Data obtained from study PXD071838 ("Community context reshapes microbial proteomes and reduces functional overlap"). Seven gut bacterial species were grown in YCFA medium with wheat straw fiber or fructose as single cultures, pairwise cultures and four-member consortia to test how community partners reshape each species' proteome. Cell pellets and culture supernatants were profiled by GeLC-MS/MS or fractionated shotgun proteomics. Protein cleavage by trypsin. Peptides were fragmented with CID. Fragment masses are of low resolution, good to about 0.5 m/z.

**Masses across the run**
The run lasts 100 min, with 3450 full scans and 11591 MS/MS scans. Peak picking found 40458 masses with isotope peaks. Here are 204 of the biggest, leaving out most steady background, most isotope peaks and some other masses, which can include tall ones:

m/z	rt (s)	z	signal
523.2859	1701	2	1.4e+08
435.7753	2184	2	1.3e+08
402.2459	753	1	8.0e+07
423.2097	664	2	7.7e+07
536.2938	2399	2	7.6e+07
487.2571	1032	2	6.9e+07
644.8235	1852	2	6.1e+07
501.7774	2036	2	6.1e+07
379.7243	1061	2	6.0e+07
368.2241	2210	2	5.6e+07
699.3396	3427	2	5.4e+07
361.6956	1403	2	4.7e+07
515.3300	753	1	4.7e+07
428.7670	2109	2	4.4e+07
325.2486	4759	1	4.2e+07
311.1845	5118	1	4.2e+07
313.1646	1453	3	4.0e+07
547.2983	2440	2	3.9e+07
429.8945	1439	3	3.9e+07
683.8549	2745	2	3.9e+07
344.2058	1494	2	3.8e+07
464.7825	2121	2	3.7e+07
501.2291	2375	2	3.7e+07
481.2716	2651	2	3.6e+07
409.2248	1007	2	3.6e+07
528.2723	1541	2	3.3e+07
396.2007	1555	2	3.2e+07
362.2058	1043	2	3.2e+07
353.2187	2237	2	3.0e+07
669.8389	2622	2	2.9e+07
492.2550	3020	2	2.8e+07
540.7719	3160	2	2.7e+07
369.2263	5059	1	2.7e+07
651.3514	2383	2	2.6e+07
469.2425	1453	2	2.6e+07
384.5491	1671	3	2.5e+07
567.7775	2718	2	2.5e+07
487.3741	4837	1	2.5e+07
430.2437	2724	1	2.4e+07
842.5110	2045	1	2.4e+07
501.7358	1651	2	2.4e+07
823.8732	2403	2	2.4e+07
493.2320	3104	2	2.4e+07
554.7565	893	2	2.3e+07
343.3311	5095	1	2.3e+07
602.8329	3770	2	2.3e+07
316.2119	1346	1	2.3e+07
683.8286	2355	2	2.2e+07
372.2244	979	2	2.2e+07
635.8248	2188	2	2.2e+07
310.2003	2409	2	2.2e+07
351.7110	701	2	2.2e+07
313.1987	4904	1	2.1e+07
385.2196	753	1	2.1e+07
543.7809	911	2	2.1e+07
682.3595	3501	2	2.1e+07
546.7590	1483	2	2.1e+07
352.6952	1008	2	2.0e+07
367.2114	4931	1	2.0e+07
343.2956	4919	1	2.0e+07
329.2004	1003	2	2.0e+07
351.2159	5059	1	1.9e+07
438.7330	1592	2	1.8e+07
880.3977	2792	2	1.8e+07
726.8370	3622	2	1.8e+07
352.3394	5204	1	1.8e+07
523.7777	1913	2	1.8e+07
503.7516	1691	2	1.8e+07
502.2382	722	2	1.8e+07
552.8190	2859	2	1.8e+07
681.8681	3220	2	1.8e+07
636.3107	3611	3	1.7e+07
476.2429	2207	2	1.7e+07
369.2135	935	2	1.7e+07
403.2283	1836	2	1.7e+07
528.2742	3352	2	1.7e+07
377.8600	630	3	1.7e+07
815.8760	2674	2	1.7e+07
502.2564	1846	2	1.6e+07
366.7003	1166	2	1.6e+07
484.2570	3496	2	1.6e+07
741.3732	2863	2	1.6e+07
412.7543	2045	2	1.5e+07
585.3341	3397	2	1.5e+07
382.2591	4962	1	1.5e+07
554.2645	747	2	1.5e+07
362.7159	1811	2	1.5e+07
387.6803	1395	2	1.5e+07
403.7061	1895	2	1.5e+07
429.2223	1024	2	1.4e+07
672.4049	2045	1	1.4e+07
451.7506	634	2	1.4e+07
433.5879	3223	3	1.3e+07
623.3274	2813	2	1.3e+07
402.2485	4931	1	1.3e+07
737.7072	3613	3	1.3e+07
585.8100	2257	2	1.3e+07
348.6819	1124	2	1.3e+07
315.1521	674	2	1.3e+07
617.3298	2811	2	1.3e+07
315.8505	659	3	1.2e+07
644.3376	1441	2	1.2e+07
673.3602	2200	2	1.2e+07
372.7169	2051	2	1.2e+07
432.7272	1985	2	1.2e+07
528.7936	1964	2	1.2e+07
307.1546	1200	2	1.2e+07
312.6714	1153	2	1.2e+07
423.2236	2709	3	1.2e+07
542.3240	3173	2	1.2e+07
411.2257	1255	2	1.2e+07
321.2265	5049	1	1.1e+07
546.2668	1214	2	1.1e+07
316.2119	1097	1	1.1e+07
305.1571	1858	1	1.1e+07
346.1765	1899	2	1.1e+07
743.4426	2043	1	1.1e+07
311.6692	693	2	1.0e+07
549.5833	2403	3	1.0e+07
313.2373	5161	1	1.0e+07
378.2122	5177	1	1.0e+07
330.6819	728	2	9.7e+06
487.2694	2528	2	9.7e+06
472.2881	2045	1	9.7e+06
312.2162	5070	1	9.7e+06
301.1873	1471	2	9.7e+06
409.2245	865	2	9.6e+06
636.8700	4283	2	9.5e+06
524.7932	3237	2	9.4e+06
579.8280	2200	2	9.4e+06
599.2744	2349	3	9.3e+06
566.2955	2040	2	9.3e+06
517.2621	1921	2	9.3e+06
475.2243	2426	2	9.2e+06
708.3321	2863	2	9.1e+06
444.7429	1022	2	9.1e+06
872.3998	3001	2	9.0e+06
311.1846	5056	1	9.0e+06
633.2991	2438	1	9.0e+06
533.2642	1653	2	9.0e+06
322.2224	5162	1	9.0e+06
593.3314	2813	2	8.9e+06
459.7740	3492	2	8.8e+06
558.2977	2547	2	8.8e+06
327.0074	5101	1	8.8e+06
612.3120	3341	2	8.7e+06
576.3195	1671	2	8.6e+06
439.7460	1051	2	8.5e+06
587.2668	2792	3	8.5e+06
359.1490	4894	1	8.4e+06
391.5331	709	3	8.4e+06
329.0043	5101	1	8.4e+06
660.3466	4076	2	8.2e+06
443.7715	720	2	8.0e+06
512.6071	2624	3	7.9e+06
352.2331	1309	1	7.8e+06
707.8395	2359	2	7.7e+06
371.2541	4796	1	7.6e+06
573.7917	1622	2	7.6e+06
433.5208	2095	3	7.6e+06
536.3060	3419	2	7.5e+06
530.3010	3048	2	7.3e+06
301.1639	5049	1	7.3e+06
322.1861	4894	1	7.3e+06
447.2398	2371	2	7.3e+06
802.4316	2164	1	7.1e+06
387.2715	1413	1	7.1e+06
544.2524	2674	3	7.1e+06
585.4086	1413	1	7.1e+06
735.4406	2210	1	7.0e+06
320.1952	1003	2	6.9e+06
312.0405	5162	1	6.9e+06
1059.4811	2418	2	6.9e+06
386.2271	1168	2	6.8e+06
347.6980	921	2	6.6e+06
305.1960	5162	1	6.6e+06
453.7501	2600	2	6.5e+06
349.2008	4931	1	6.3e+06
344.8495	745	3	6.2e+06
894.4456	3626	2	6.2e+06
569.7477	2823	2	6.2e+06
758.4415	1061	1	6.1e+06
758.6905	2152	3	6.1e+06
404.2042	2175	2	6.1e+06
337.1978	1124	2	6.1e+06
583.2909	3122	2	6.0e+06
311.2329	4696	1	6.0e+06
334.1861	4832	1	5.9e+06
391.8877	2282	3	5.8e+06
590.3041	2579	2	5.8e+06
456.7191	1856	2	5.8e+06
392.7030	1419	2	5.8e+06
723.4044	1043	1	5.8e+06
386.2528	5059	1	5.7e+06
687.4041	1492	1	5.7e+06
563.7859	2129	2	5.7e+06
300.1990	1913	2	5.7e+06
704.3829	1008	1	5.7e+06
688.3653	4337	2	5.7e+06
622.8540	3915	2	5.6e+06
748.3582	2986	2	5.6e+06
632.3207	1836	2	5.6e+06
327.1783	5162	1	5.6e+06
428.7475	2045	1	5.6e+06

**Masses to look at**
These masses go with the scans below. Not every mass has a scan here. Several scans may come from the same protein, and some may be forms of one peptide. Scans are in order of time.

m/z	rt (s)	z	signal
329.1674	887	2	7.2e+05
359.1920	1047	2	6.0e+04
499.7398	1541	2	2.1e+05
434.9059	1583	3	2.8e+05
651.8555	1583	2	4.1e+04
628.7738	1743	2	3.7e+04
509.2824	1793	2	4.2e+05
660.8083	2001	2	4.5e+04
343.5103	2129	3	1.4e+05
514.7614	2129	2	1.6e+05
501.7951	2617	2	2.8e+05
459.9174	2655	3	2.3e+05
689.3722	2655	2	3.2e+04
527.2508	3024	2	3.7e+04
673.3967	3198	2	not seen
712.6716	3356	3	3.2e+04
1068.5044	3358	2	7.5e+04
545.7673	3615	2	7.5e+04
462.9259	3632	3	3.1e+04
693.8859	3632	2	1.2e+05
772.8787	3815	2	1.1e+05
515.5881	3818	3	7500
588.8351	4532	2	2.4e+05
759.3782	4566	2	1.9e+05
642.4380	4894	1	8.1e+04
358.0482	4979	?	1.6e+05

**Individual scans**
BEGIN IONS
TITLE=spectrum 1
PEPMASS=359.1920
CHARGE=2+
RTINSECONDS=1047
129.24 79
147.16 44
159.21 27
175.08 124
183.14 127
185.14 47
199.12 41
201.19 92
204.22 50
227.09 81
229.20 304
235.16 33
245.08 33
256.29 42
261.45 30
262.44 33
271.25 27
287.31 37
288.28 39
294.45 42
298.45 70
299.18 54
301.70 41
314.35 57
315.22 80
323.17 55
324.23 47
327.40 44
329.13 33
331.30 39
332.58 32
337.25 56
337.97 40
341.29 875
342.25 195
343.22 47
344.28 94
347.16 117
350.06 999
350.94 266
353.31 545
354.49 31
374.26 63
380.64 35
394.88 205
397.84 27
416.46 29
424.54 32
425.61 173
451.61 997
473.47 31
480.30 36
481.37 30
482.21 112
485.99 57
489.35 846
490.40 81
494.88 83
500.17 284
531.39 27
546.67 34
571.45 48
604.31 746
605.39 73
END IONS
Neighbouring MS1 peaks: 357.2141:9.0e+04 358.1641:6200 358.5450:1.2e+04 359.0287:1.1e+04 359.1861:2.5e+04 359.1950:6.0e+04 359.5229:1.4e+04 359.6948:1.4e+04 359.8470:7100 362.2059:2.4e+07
Ion assignments: no assignments
Call: none found

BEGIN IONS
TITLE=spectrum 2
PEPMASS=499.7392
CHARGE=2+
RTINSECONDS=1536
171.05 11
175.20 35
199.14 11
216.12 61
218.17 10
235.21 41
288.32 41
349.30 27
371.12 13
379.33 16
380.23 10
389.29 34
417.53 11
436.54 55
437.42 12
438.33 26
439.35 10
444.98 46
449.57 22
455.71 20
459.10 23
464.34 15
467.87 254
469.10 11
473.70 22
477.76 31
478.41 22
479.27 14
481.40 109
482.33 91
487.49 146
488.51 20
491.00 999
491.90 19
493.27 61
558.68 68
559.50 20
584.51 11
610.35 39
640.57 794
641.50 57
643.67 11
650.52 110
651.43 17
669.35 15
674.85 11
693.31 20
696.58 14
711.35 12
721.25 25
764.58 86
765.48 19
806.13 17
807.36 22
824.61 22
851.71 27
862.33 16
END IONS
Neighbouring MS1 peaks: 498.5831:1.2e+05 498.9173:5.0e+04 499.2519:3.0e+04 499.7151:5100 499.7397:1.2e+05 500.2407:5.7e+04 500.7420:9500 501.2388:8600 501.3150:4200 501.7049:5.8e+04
Ion assignments: 175.20 -> y1+ +R | 288.32 -> y2+ +I | 389.29 -> y3+ +T | 650.52 -> y5+ +FN | 764.58 -> y6+ +N | 235.21 -> b2+ +M[Oxidation]S | 349.30 -> b3+ +N | 610.35 -> b5+ +FN | 824.61 -> b7+ +TI | 478.41 -> b4-H2O+ | 807.36 -> b7-NH3+ | 491.00 -> parent-H2O++ | 651.43 -> y5+ isotope | 765.48 -> y6+ isotope
Call: M[Oxidation]SNFNTIR [very high]
Source protein: Beta-mannosidase B (SAMN02745229_03209, A0A1M6BTM0, Butyrivibrio fibrisolvens)

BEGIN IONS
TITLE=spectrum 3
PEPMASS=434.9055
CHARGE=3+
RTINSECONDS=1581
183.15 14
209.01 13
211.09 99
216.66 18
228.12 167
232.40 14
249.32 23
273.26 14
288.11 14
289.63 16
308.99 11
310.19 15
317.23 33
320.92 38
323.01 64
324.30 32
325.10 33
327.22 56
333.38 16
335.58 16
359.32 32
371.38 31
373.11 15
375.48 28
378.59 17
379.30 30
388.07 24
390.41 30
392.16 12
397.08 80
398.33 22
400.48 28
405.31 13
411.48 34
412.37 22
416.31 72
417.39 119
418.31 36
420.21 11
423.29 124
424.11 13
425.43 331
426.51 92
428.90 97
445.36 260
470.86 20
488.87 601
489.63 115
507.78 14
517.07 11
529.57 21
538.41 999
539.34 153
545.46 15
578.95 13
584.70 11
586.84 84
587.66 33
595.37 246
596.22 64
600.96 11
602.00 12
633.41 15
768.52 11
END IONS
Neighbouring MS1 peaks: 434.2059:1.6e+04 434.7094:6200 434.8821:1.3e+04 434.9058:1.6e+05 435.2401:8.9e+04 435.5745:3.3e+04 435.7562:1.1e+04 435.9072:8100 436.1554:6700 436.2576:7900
Ion assignments: 445.36 -> y7++ | 488.87 -> y8++ +S | 538.41 -> y9++ +V | 595.37 -> y10++ +N | 228.12 -> b2+ +LN | 327.22 -> b3+ +V | 211.09 -> b2-NH3+ | 428.90 -> parent-H2O+++
Call: LNVSNETIKER [very high]
Source protein: Beta-mannosidase B (SAMN02745229_03209, A0A1M6BTM0, Butyrivibrio fibrisolvens)

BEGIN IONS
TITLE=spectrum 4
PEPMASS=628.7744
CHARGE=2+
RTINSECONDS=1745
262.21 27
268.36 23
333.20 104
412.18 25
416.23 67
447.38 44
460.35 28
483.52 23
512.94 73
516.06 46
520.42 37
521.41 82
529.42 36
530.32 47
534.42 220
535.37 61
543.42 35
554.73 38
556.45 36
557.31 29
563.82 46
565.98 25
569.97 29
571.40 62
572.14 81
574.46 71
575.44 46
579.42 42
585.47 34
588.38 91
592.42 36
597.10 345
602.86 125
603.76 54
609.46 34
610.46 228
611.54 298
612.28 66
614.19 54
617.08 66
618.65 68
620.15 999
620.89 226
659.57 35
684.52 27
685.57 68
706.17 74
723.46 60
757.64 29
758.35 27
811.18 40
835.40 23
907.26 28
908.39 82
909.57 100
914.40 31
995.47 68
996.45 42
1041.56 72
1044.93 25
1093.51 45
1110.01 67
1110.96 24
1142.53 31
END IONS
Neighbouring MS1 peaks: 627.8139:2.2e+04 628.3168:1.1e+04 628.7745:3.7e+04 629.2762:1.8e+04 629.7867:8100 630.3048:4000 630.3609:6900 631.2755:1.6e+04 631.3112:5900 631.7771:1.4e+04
Ion assignments: 333.20 -> y2+ +WK | 447.38 -> y3+ +N | 534.42 -> y4+ +S | 908.39 -> y7+ +M[Oxidation]NI | 995.47 -> y8+ +S | 262.21 -> b2+ +M[Oxidation]N | 610.46 -> b5+ +SM[Oxidation]N | 723.46 -> b6+ +I | 706.17 -> b6-NH3+ | 907.26 -> b8-NH3+ | 1093.51 -> b9-NH3+ | 620.15 -> parent-H2O++ | 535.37 -> y4+ isotope | 996.45 -> y8+ isotope
Call: M[Oxidation]NSM[Oxidation]NISNWK [high]
Source protein: Beta-mannosidase B (SAMN02745229_03209, A0A1M6BTM0, Butyrivibrio fibrisolvens)

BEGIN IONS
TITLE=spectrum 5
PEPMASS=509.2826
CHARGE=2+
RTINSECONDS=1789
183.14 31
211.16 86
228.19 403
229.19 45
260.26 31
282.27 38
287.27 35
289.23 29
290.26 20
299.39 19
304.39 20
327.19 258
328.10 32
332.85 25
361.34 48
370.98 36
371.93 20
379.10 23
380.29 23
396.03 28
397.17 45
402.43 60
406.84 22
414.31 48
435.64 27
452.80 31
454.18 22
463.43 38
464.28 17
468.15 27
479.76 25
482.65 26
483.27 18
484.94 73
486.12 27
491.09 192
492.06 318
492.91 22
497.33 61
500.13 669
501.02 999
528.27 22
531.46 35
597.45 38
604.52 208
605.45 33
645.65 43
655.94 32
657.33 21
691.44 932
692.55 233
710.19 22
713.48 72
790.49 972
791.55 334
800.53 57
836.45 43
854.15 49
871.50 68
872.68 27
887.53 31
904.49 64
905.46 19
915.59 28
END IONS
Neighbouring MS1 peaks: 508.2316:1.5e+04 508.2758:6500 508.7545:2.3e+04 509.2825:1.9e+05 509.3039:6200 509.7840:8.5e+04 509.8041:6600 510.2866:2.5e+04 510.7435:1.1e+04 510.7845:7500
Compared with scan 3, this peptide measures about 285.14 Da lighter. Shared peaks include scan 3's b2+ and b3+. Moved by the same mass, divided by the ion's charge: that scan's y10++ to 452.80 (y8++ here).
Ion assignments: 260.26 -> y2+ +IK | 361.34 -> y3+ +T | 604.52 -> y5+ +NE | 691.44 -> y6+ +S | 790.49 -> y7+ +V | 904.49 -> y8+ +N | 452.80 -> y8++ | 228.19 -> b2+ +LN | 327.19 -> b3+ +V | 414.31 -> b4+ +S | 528.27 -> b5+ +N | 657.33 -> b6+ +E | 871.50 -> b8+ +TI | 887.53 -> y8-NH3+ | 211.16 -> b2-NH3+ | 397.17 -> b4-NH3+ | 500.13 -> parent-H2O++ | 605.45 -> y5+ isotope | 692.55 -> y6+ isotope | 791.55 -> y7+ isotope | 872.68 -> b8+ isotope | 905.46 -> y8+ isotope
Call: LNVSNETIK [very high]
Source protein: Beta-mannosidase B (SAMN02745229_03209, A0A1M6BTM0, Butyrivibrio fibrisolvens)

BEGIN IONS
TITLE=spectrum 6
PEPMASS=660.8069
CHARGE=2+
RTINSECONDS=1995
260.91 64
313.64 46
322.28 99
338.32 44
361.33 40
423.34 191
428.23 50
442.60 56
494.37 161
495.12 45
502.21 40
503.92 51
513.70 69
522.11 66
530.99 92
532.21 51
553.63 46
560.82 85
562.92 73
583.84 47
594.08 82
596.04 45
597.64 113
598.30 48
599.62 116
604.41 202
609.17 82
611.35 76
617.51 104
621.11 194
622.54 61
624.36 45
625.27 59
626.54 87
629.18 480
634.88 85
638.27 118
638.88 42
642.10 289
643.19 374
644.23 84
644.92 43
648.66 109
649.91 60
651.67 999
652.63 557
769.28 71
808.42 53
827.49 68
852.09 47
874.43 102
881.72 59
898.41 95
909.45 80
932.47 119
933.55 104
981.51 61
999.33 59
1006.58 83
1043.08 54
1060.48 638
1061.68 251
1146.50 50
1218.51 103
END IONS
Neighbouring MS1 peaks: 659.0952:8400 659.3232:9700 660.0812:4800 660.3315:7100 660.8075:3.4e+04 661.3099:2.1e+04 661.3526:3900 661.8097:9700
Ion assignments: 322.28 -> y2+ +FR | 423.34 -> y3+ +T | 494.37 -> y4+ +A | 932.47 -> y7+ +YM[Oxidation]Q | 1060.48 -> y8+ +Q | 530.99 -> y8++ | 827.49 -> b6+ | 898.41 -> b7+ +A | 1146.50 -> b9+ +TF | 981.51 -> b8-H2O+ | 361.33 -> a3+ | 604.41 -> y5-H2O+ or y9++ | 651.67 -> parent-H2O++
Call: IM[Oxidation]QYM[Oxidation]QATFR [very high]
Source protein: Beta-mannosidase B (SAMN02745229_03209, A0A1M6BTM0, Butyrivibrio fibrisolvens)

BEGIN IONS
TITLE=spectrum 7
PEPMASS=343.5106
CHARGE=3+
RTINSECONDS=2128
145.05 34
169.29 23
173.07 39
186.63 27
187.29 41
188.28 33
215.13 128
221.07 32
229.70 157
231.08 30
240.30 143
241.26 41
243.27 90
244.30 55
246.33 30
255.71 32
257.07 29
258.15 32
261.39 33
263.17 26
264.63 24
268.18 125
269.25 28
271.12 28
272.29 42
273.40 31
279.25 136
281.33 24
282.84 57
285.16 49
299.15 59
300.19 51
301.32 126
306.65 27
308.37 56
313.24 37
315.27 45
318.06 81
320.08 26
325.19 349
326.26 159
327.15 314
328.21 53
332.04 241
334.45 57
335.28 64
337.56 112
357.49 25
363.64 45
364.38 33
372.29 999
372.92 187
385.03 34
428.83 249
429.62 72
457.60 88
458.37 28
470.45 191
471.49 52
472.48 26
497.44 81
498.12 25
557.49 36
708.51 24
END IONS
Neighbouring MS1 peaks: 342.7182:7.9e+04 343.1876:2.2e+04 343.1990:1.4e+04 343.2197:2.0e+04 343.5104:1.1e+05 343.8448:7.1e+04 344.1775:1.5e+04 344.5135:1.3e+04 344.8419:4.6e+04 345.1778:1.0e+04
Ion assignments: 229.70 -> y4++ | 279.25 -> y5++ +V | 372.29 -> y6++ +W | 428.83 -> y7++ +L | 457.60 -> y8++ +G | 173.07 -> b2+ +DG | 268.18 -> b3-H2O+ | 145.05 -> a2+ | 258.15 -> a3+ | 337.56 -> parent-H2O+++
Call: DGLWVSSHK [high]
Source protein: Beta-mannosidase B (SAMN02745229_03209, A0A1M6BTM0, Butyrivibrio fibrisolvens)

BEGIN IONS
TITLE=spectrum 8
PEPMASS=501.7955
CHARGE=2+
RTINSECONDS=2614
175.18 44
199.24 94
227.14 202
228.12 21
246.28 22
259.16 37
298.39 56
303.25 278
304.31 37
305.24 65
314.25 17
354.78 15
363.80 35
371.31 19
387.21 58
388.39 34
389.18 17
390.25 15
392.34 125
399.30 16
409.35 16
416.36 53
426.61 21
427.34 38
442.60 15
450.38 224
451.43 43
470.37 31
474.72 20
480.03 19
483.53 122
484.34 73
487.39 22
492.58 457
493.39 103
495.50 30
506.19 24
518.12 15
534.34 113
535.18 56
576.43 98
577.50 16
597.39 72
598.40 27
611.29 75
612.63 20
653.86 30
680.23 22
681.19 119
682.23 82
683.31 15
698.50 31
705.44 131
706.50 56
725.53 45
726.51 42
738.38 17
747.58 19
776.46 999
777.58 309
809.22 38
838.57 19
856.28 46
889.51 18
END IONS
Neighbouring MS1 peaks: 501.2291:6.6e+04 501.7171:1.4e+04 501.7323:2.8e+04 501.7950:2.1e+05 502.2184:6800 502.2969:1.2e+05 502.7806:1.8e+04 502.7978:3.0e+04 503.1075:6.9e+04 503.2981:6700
Ion assignments: 305.24 -> y3+ +GTK | 392.34 -> y4+ +S | 576.43 -> y6+ +AL | 705.44 -> y7+ +E | 776.46 -> y8+ +A | 227.14 -> b2+ +LL | 298.39 -> b3+ +A | 427.34 -> b4+ +E | 611.29 -> b6+ +AL | 698.50 -> b7+ +S | 487.39 -> y5-H2O+ | 199.24 -> a2+ | 470.37 -> a5+ | 492.58 -> parent-H2O++ | 577.50 -> y6+ isotope | 706.50 -> y7+ isotope | 777.58 -> y8+ isotope
Call: LLAEALSGTK [very high]
Source protein: Cobalamin synthesis protein cobW C-terminal domain-containing protein (SAMN02745229_00430, A0A1M5SXG7, Butyrivibrio fibrisolvens)

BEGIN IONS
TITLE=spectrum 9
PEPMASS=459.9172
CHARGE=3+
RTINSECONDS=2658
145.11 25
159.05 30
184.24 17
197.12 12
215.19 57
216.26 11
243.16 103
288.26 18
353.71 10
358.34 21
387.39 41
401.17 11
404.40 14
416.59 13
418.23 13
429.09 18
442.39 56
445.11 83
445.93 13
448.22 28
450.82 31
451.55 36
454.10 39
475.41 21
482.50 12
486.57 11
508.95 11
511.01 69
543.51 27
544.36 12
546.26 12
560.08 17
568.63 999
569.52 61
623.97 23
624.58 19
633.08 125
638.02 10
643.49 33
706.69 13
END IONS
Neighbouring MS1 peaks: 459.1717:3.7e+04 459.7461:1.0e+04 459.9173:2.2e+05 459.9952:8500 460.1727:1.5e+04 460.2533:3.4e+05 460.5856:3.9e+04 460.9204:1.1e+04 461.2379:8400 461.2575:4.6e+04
Ion assignments: 387.39 -> y3+ +VLR | 543.51 -> y5+ +GV | 475.41 -> y8++ +DKY | 511.01 -> y9++ +A | 568.63 -> y10++ +D | 633.08 -> y11++ +E | 243.16 -> b2+ +LE | 358.34 -> b3+ +D | 623.97 -> y11-H2O++ | 454.10 -> parent-H2O+++
Call: LEDADKYGVVLR [very high]
Source protein: Cobalamin synthesis protein cobW C-terminal domain-containing protein (SAMN02745229_00430, A0A1M5SXG7, Butyrivibrio fibrisolvens)

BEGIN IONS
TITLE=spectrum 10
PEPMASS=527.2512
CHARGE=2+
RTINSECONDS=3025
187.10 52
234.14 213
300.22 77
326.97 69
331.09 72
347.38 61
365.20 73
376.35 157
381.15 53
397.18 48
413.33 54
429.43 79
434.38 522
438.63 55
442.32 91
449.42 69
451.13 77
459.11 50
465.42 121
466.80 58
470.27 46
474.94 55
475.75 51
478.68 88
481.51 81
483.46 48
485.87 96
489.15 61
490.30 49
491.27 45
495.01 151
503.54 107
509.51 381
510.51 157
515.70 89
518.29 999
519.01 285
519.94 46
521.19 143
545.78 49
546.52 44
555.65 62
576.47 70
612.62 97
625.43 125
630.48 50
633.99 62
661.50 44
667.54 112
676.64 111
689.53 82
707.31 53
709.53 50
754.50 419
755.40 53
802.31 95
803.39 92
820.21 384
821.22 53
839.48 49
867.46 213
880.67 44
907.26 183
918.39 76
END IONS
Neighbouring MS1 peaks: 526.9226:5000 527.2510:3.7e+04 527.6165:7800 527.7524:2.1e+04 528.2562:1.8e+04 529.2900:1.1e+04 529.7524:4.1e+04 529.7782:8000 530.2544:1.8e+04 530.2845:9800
Ion assignments: 234.14 -> y2+ +SK | 347.38 -> y3+ +L | 625.43 -> y5+ +M[Oxidation]M | 754.50 -> y6+ +E | 867.46 -> y7+ +I | 434.38 -> y7++ | 187.10 -> b2+ +AD | 300.22 -> b3+ +I | 707.31 -> b6+ +EM[Oxidation]M | 820.21 -> b7+ +L | 907.26 -> b8+ +S | 802.31 -> b7-H2O+ | 518.29 -> parent-H2O++ | 755.40 -> y6+ isotope | 821.22 -> b7+ isotope
Call: ADIEM[Oxidation]MLSK [moderate]; alternatively ADIEMM[Oxidation]LSK [very low]
The site of the modification is ambiguous.
Source protein: Cobalamin synthesis protein cobW C-terminal domain-containing protein (SAMN02745229_00430, A0A1M5SXG7, Butyrivibrio fibrisolvens)

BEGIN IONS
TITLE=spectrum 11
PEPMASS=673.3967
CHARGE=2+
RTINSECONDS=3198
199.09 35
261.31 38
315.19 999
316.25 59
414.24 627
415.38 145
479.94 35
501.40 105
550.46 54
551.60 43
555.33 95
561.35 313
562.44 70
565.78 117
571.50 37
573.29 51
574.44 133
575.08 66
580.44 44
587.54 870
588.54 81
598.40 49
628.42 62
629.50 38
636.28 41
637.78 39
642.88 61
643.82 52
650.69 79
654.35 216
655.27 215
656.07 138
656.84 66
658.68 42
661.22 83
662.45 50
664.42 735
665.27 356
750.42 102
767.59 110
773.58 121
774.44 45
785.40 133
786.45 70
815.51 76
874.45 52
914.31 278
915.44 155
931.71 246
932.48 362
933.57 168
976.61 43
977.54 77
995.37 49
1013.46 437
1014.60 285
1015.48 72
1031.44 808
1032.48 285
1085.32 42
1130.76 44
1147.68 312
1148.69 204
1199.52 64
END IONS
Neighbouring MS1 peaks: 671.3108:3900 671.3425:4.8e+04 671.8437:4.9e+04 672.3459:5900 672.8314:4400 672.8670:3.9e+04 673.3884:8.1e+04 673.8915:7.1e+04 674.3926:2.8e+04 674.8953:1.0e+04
Ion assignments: 315.19 -> y3+ +PAK | 414.24 -> y4+ +V | 561.35 -> y5+ +F | 773.58 -> y7+ +VL | 874.45 -> y8+ +T | 931.71 -> y9+ +G | 1147.68 -> y11+ +SE | 574.44 -> y11++ | 199.09 -> b2+ +VV | 573.29 -> b6+ | 785.40 -> b8+ +VL | 932.48 -> b9+ +F | 1031.44 -> b10+ +V | 1199.52 -> b12+ +PA | 555.33 -> b6-H2O+ | 654.35 -> b7-H2O+ | 1013.46 -> b10-H2O+ | 664.42 -> parent-H2O++ | 415.38 -> y4+ isotope | 562.44 -> y5+ isotope | 774.44 -> y7+ isotope | 786.45 -> b8+ isotope | 933.57 -> b9+ isotope | 1014.60 -> b10-H2O+ isotope | 1032.48 -> b10+ isotope | 1148.69 -> y11+ isotope
Call: VVSEGTVLFVPAK [high]
Source protein: Beta-mannosidase B (SAMN02745229_03209, A0A1M6BTM0, Butyrivibrio fibrisolvens)

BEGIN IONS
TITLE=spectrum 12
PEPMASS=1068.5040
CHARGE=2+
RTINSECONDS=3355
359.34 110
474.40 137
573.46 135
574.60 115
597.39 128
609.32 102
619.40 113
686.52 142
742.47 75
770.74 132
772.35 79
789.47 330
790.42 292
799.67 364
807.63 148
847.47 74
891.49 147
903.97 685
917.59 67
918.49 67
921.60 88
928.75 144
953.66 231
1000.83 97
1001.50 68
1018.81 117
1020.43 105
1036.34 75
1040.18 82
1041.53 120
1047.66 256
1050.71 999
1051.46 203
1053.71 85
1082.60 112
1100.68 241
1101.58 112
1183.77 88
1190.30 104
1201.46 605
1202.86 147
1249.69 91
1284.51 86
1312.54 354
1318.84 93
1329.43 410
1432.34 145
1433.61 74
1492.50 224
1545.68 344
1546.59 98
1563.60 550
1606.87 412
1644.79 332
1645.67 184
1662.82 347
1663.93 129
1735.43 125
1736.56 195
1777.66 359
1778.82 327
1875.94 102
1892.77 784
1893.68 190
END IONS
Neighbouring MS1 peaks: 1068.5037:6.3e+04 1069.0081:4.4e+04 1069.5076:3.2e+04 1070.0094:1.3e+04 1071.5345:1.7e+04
Ion assignments: 359.34 -> y3+ +DPK | 474.40 -> y4+ +D | 573.46 -> y5+ +V | 686.52 -> y6+ +L | 799.67 -> y7+ +L | 1100.68 -> y10+ +GDE | 1201.46 -> y11+ +T | 1329.43 -> y12+ +Q | 1492.50 -> y13+ +Y | 1606.87 -> y14+ +N | 903.97 -> y16++ +AE | 953.66 -> y17++ +V | 1036.34 -> b9+ | 1563.60 -> b14+ | 1662.82 -> b15+ +V | 1777.66 -> b16+ +D | 1892.77 -> b17+ +D | 1312.54 -> y12-NH3+ | 789.47 -> b7-H2O+ | 917.59 -> b8-H2O+ | 918.49 -> b8-NH3+ | 1190.30 -> b11-H2O+ | 1433.61 -> b13-NH3+ | 1545.68 -> b14-H2O+ | 1644.79 -> b15-H2O+ | 1101.58 -> y10+ isotope | 1663.93 -> b15+ isotope | 1778.82 -> b16+ isotope | 1893.68 -> b17+ isotope
Call: ETVAENYQTGDELLVDDPK [very high]
Source protein: Beta-mannosidase B (SAMN02745229_03209, A0A1M6BTM0, Butyrivibrio fibrisolvens)

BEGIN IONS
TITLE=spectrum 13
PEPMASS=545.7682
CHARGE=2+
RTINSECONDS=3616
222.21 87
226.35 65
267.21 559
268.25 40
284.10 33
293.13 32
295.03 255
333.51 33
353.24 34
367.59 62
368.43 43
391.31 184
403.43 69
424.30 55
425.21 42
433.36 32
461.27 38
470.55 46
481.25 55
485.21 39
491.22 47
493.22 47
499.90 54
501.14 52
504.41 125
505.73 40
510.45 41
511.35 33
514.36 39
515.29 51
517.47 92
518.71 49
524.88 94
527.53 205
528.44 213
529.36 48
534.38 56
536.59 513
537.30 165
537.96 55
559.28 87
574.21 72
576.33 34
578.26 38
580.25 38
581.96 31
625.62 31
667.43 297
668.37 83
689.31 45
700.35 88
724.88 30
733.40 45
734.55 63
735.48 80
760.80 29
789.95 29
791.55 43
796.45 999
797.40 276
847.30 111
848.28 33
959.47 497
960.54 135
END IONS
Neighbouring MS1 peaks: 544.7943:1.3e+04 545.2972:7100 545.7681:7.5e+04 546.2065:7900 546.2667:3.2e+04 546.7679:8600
Ion assignments: 391.31 -> y3+ +FPK | 504.41 -> y4+ +L | 667.43 -> y5+ +Y | 796.45 -> y6+ +E | 959.47 -> y7+ +Y | 295.03 -> b2+ +MY | 424.30 -> b3+ +E | 700.35 -> b5+ +YL | 847.30 -> b6+ +F | 267.21 -> a2+ | 559.28 -> a4+ | 536.59 -> parent-H2O++ | 668.37 -> y5+ isotope | 797.40 -> y6+ isotope | 848.28 -> b6+ isotope | 960.54 -> y7+ isotope
Call: MYEYLFPK [very high]
Source protein: Beta-mannosidase B (SAMN02745229_03209, A0A1M6BTM0, Butyrivibrio fibrisolvens)

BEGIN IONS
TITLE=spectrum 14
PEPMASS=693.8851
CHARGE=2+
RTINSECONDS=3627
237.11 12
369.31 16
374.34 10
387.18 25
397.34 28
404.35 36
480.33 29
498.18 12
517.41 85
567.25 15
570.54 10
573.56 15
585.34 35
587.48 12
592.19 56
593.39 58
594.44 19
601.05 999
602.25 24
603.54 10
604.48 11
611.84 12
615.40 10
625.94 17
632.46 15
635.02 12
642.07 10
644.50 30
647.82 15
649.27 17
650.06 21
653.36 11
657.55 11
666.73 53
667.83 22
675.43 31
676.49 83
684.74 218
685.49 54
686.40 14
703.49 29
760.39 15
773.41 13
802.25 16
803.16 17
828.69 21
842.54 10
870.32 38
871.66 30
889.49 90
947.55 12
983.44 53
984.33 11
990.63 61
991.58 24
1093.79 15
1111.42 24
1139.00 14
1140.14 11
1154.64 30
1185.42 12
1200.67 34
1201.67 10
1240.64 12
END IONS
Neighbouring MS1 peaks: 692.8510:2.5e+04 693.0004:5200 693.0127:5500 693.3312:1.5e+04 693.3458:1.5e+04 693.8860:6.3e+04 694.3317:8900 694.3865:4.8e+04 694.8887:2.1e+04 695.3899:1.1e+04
Ion assignments: 404.35 -> y3+ +QEK | 517.41 -> y4+ +I | 703.49 -> y5+ +W | 889.49 -> y7+ +SV | 990.63 -> y8+ +T | 1200.67 -> y10+ +PL | 601.05 -> y10++ | 644.50 -> y11++ +S | 397.34 -> b4+ | 585.34 -> b6+ +TS | 983.44 -> b9+ +VWI | 387.18 -> y3-NH3+ | 871.66 -> y7-H2O+ | 480.33 -> b5-H2O+ | 984.33 -> b9+ isotope | 991.58 -> y8+ isotope | 1201.67 -> y10+ isotope
Call: VSPLTSVWIQEK [very high]
Source protein: Beta-mannosidase B (SAMN02745229_03209, A0A1M6BTM0, Butyrivibrio fibrisolvens)

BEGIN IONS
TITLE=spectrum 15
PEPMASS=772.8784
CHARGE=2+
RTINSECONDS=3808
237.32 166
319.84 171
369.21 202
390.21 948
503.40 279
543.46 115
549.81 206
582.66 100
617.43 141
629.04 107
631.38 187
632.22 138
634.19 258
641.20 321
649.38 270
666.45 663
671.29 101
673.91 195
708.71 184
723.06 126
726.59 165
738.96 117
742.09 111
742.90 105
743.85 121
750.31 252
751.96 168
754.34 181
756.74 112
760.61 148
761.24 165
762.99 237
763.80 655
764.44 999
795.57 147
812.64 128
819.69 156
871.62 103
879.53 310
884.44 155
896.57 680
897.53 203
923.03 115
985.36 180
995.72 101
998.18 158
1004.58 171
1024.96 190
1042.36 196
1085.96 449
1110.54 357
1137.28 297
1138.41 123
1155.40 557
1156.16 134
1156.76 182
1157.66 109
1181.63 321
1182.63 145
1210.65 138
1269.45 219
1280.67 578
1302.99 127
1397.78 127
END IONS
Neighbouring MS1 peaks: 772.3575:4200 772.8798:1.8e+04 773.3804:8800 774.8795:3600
Ion assignments: 390.21 -> y3+ +NEK | 503.40 -> y4+ +L | 666.45 -> y5+ +Y | 795.57 -> y6+ +E | 896.57 -> y7+ +T | 995.72 -> y8+ +V | 1110.54 -> y9+ +D | 1181.63 -> y10+ +A | 1280.67 -> y11+ +V | 641.20 -> y11++ | 649.38 -> b6+ | 750.31 -> b7+ +T | 879.53 -> b8+ +E | 1042.36 -> b9+ +Y | 1155.40 -> b10+ +L | 1269.45 -> b11+ +N | 631.38 -> b6-H2O+ | 237.32 -> a2+ | 763.80 -> parent-H2O++ | 897.53 -> y7+ isotope | 1182.63 -> y10+ isotope
Call: TYVADVTEYLNEK [very high]
Source protein: Beta-mannosidase B (SAMN02745229_03209, A0A1M6BTM0, Butyrivibrio fibrisolvens)

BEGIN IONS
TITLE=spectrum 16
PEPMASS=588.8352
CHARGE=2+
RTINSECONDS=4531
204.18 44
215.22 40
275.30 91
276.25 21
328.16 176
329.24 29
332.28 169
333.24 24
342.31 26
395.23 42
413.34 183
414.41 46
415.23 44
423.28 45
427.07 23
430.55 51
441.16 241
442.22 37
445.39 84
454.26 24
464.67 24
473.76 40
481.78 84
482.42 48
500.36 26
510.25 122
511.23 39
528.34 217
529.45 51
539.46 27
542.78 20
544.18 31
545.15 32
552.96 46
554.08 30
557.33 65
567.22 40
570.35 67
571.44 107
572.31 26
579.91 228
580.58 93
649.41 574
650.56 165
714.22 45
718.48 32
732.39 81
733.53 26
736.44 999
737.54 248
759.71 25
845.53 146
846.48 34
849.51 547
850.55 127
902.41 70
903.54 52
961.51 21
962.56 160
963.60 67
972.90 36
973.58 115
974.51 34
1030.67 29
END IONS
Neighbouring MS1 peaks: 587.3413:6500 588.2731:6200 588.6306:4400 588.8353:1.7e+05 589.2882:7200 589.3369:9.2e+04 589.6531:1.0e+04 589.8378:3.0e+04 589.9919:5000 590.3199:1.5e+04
Ion assignments: 204.18 -> y2+ +GK | 275.30 -> y3+ +A | 332.28 -> y4+ +G | 445.39 -> y5+ +L | 649.41 -> y7+ +GF | 736.44 -> y8+ +S | 849.51 -> y9+ +I | 962.56 -> y10+ +I | 481.78 -> y10++ | 539.46 -> y11++ +D | 215.22 -> b2+ +VD | 328.16 -> b3+ +I | 441.16 -> b4+ +I | 528.34 -> b5+ +S | 732.39 -> b7+ +GF | 845.53 -> b8+ +L | 973.58 -> b10+ +GA | 1030.67 -> b11+ +G | 718.48 -> y8-H2O+ | 423.28 -> b4-H2O+ | 510.25 -> b5-H2O+ | 413.34 -> a4+ | 500.36 -> a5+ | 557.33 -> a6+ | 579.91 -> parent-H2O++ | 442.22 -> b4+ isotope | 511.23 -> b5-H2O+ isotope | 529.45 -> b5+ isotope | 650.56 -> y7+ isotope | 733.53 -> b7+ isotope | 737.54 -> y8+ isotope | 846.48 -> b8+ isotope | 850.55 -> y9+ isotope | 963.60 -> y10+ isotope | 974.51 -> b10+ isotope
Call: VDIISGFLGAGK [very high]
Source protein: Cobalamin synthesis protein cobW C-terminal domain-containing protein (SAMN02745229_00430, A0A1M5SXG7, Butyrivibrio fibrisolvens)

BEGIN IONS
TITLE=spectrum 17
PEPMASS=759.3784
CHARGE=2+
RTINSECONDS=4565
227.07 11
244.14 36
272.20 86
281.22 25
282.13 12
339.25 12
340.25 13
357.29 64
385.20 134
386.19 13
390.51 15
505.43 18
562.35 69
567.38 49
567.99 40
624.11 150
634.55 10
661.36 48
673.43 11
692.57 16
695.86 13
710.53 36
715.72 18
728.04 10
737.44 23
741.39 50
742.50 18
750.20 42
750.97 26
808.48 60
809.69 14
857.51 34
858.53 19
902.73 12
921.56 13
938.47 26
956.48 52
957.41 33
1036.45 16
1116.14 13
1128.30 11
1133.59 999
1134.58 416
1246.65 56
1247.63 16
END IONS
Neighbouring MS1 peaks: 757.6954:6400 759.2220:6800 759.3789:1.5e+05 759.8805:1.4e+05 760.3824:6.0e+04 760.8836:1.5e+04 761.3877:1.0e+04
Ion assignments: 562.35 -> y5+ | 661.36 -> y6+ +V | 808.48 -> y7+ +F | 1133.59 -> y10+ +PDL | 567.38 -> y10++ | 1246.65 -> y11+ +I | 624.11 -> y11++ | 272.20 -> b3+ +N[Deamidated]GV | 385.20 -> b4+ +I | 710.53 -> b7+ +PDL | 857.51 -> b8+ +F | 956.48 -> b9+ +V | 938.47 -> b9-H2O+ | 244.14 -> a3+ | 357.29 -> a4+ | 386.19 -> b4+ isotope | 858.53 -> b8+ isotope | 957.41 -> b9+ isotope | 1134.58 -> y10+ isotope | 1247.63 -> y11+ isotope
Call: N[Deamidated]GVIPDLFVGDNEK [very high]
Source protein: Beta-mannosidase B (SAMN02745229_03209, A0A1M6BTM0, Butyrivibrio fibrisolvens)

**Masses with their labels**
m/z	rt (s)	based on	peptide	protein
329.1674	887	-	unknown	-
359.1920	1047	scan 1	unknown	-
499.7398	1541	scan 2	M[Oxidation]SNFNTIR	Beta-mannosidase B (A0A1M6BTM0)
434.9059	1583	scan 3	LNVSNETIKER	Beta-mannosidase B (A0A1M6BTM0)
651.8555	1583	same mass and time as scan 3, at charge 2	LNVSNETIKER	Beta-mannosidase B (A0A1M6BTM0)
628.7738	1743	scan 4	M[Oxidation]NSM[Oxidation]NISNWK	Beta-mannosidase B (A0A1M6BTM0)
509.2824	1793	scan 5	LNVSNETIK	Beta-mannosidase B (A0A1M6BTM0)
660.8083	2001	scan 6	IM[Oxidation]QYM[Oxidation]QATFR	Beta-mannosidase B (A0A1M6BTM0)
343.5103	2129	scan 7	DGLWVSSHK	Beta-mannosidase B (A0A1M6BTM0)
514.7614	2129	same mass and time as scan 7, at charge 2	DGLWVSSHK	Beta-mannosidase B (A0A1M6BTM0)
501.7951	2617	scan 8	LLAEALSGTK	Cobalamin synthesis protein cobW C-terminal domain-containing protein (A0A1M5SXG7)
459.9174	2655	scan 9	LEDADKYGVVLR	Cobalamin synthesis protein cobW C-terminal domain-containing protein (A0A1M5SXG7)
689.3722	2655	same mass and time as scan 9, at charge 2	LEDADKYGVVLR	Cobalamin synthesis protein cobW C-terminal domain-containing protein (A0A1M5SXG7)
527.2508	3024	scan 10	ADIEM[Oxidation]MLSK (site uncertain)	Cobalamin synthesis protein cobW C-terminal domain-containing protein (A0A1M5SXG7)
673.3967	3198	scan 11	VVSEGTVLFVPAK	Beta-mannosidase B (A0A1M6BTM0)
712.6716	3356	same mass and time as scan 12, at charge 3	ETVAENYQTGDELLVDDPK	Beta-mannosidase B (A0A1M6BTM0)
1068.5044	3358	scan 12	ETVAENYQTGDELLVDDPK	Beta-mannosidase B (A0A1M6BTM0)
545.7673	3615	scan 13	MYEYLFPK	Beta-mannosidase B (A0A1M6BTM0)
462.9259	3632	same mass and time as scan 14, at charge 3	VSPLTSVWIQEK	Beta-mannosidase B (A0A1M6BTM0)
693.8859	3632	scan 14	VSPLTSVWIQEK	Beta-mannosidase B (A0A1M6BTM0)
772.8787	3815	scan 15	TYVADVTEYLNEK	Beta-mannosidase B (A0A1M6BTM0)
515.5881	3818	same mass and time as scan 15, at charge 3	TYVADVTEYLNEK	Beta-mannosidase B (A0A1M6BTM0)
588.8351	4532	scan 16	VDIISGFLGAGK	Cobalamin synthesis protein cobW C-terminal domain-containing protein (A0A1M5SXG7)
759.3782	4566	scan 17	N[Deamidated]GVIPDLFVGDNEK	Beta-mannosidase B (A0A1M6BTM0)
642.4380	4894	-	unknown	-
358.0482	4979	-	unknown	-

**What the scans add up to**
- Scans 2, 3, 4, 5, 6, 7, 11, 12, 13, 14, 15 and 17: 12 peptides of Beta-mannosidase B (SAMN02745229_03209, A0A1M6BTM0, Butyrivibrio fibrisolvens). These scans cover residues 1-10, 35-48, 105-117, 232-250, 341-348, 424-432, 440-447, 547-556, 659-669, 702-713 and 735-747 of its 821 residues.
- Scans 8, 9, 10 and 16: 4 peptides of Cobalamin synthesis protein cobW C-terminal domain-containing protein (SAMN02745229_00430, A0A1M5SXG7, Butyrivibrio fibrisolvens). These scans cover residues 4-15, 22-31 and 375-395 of its 449 residues.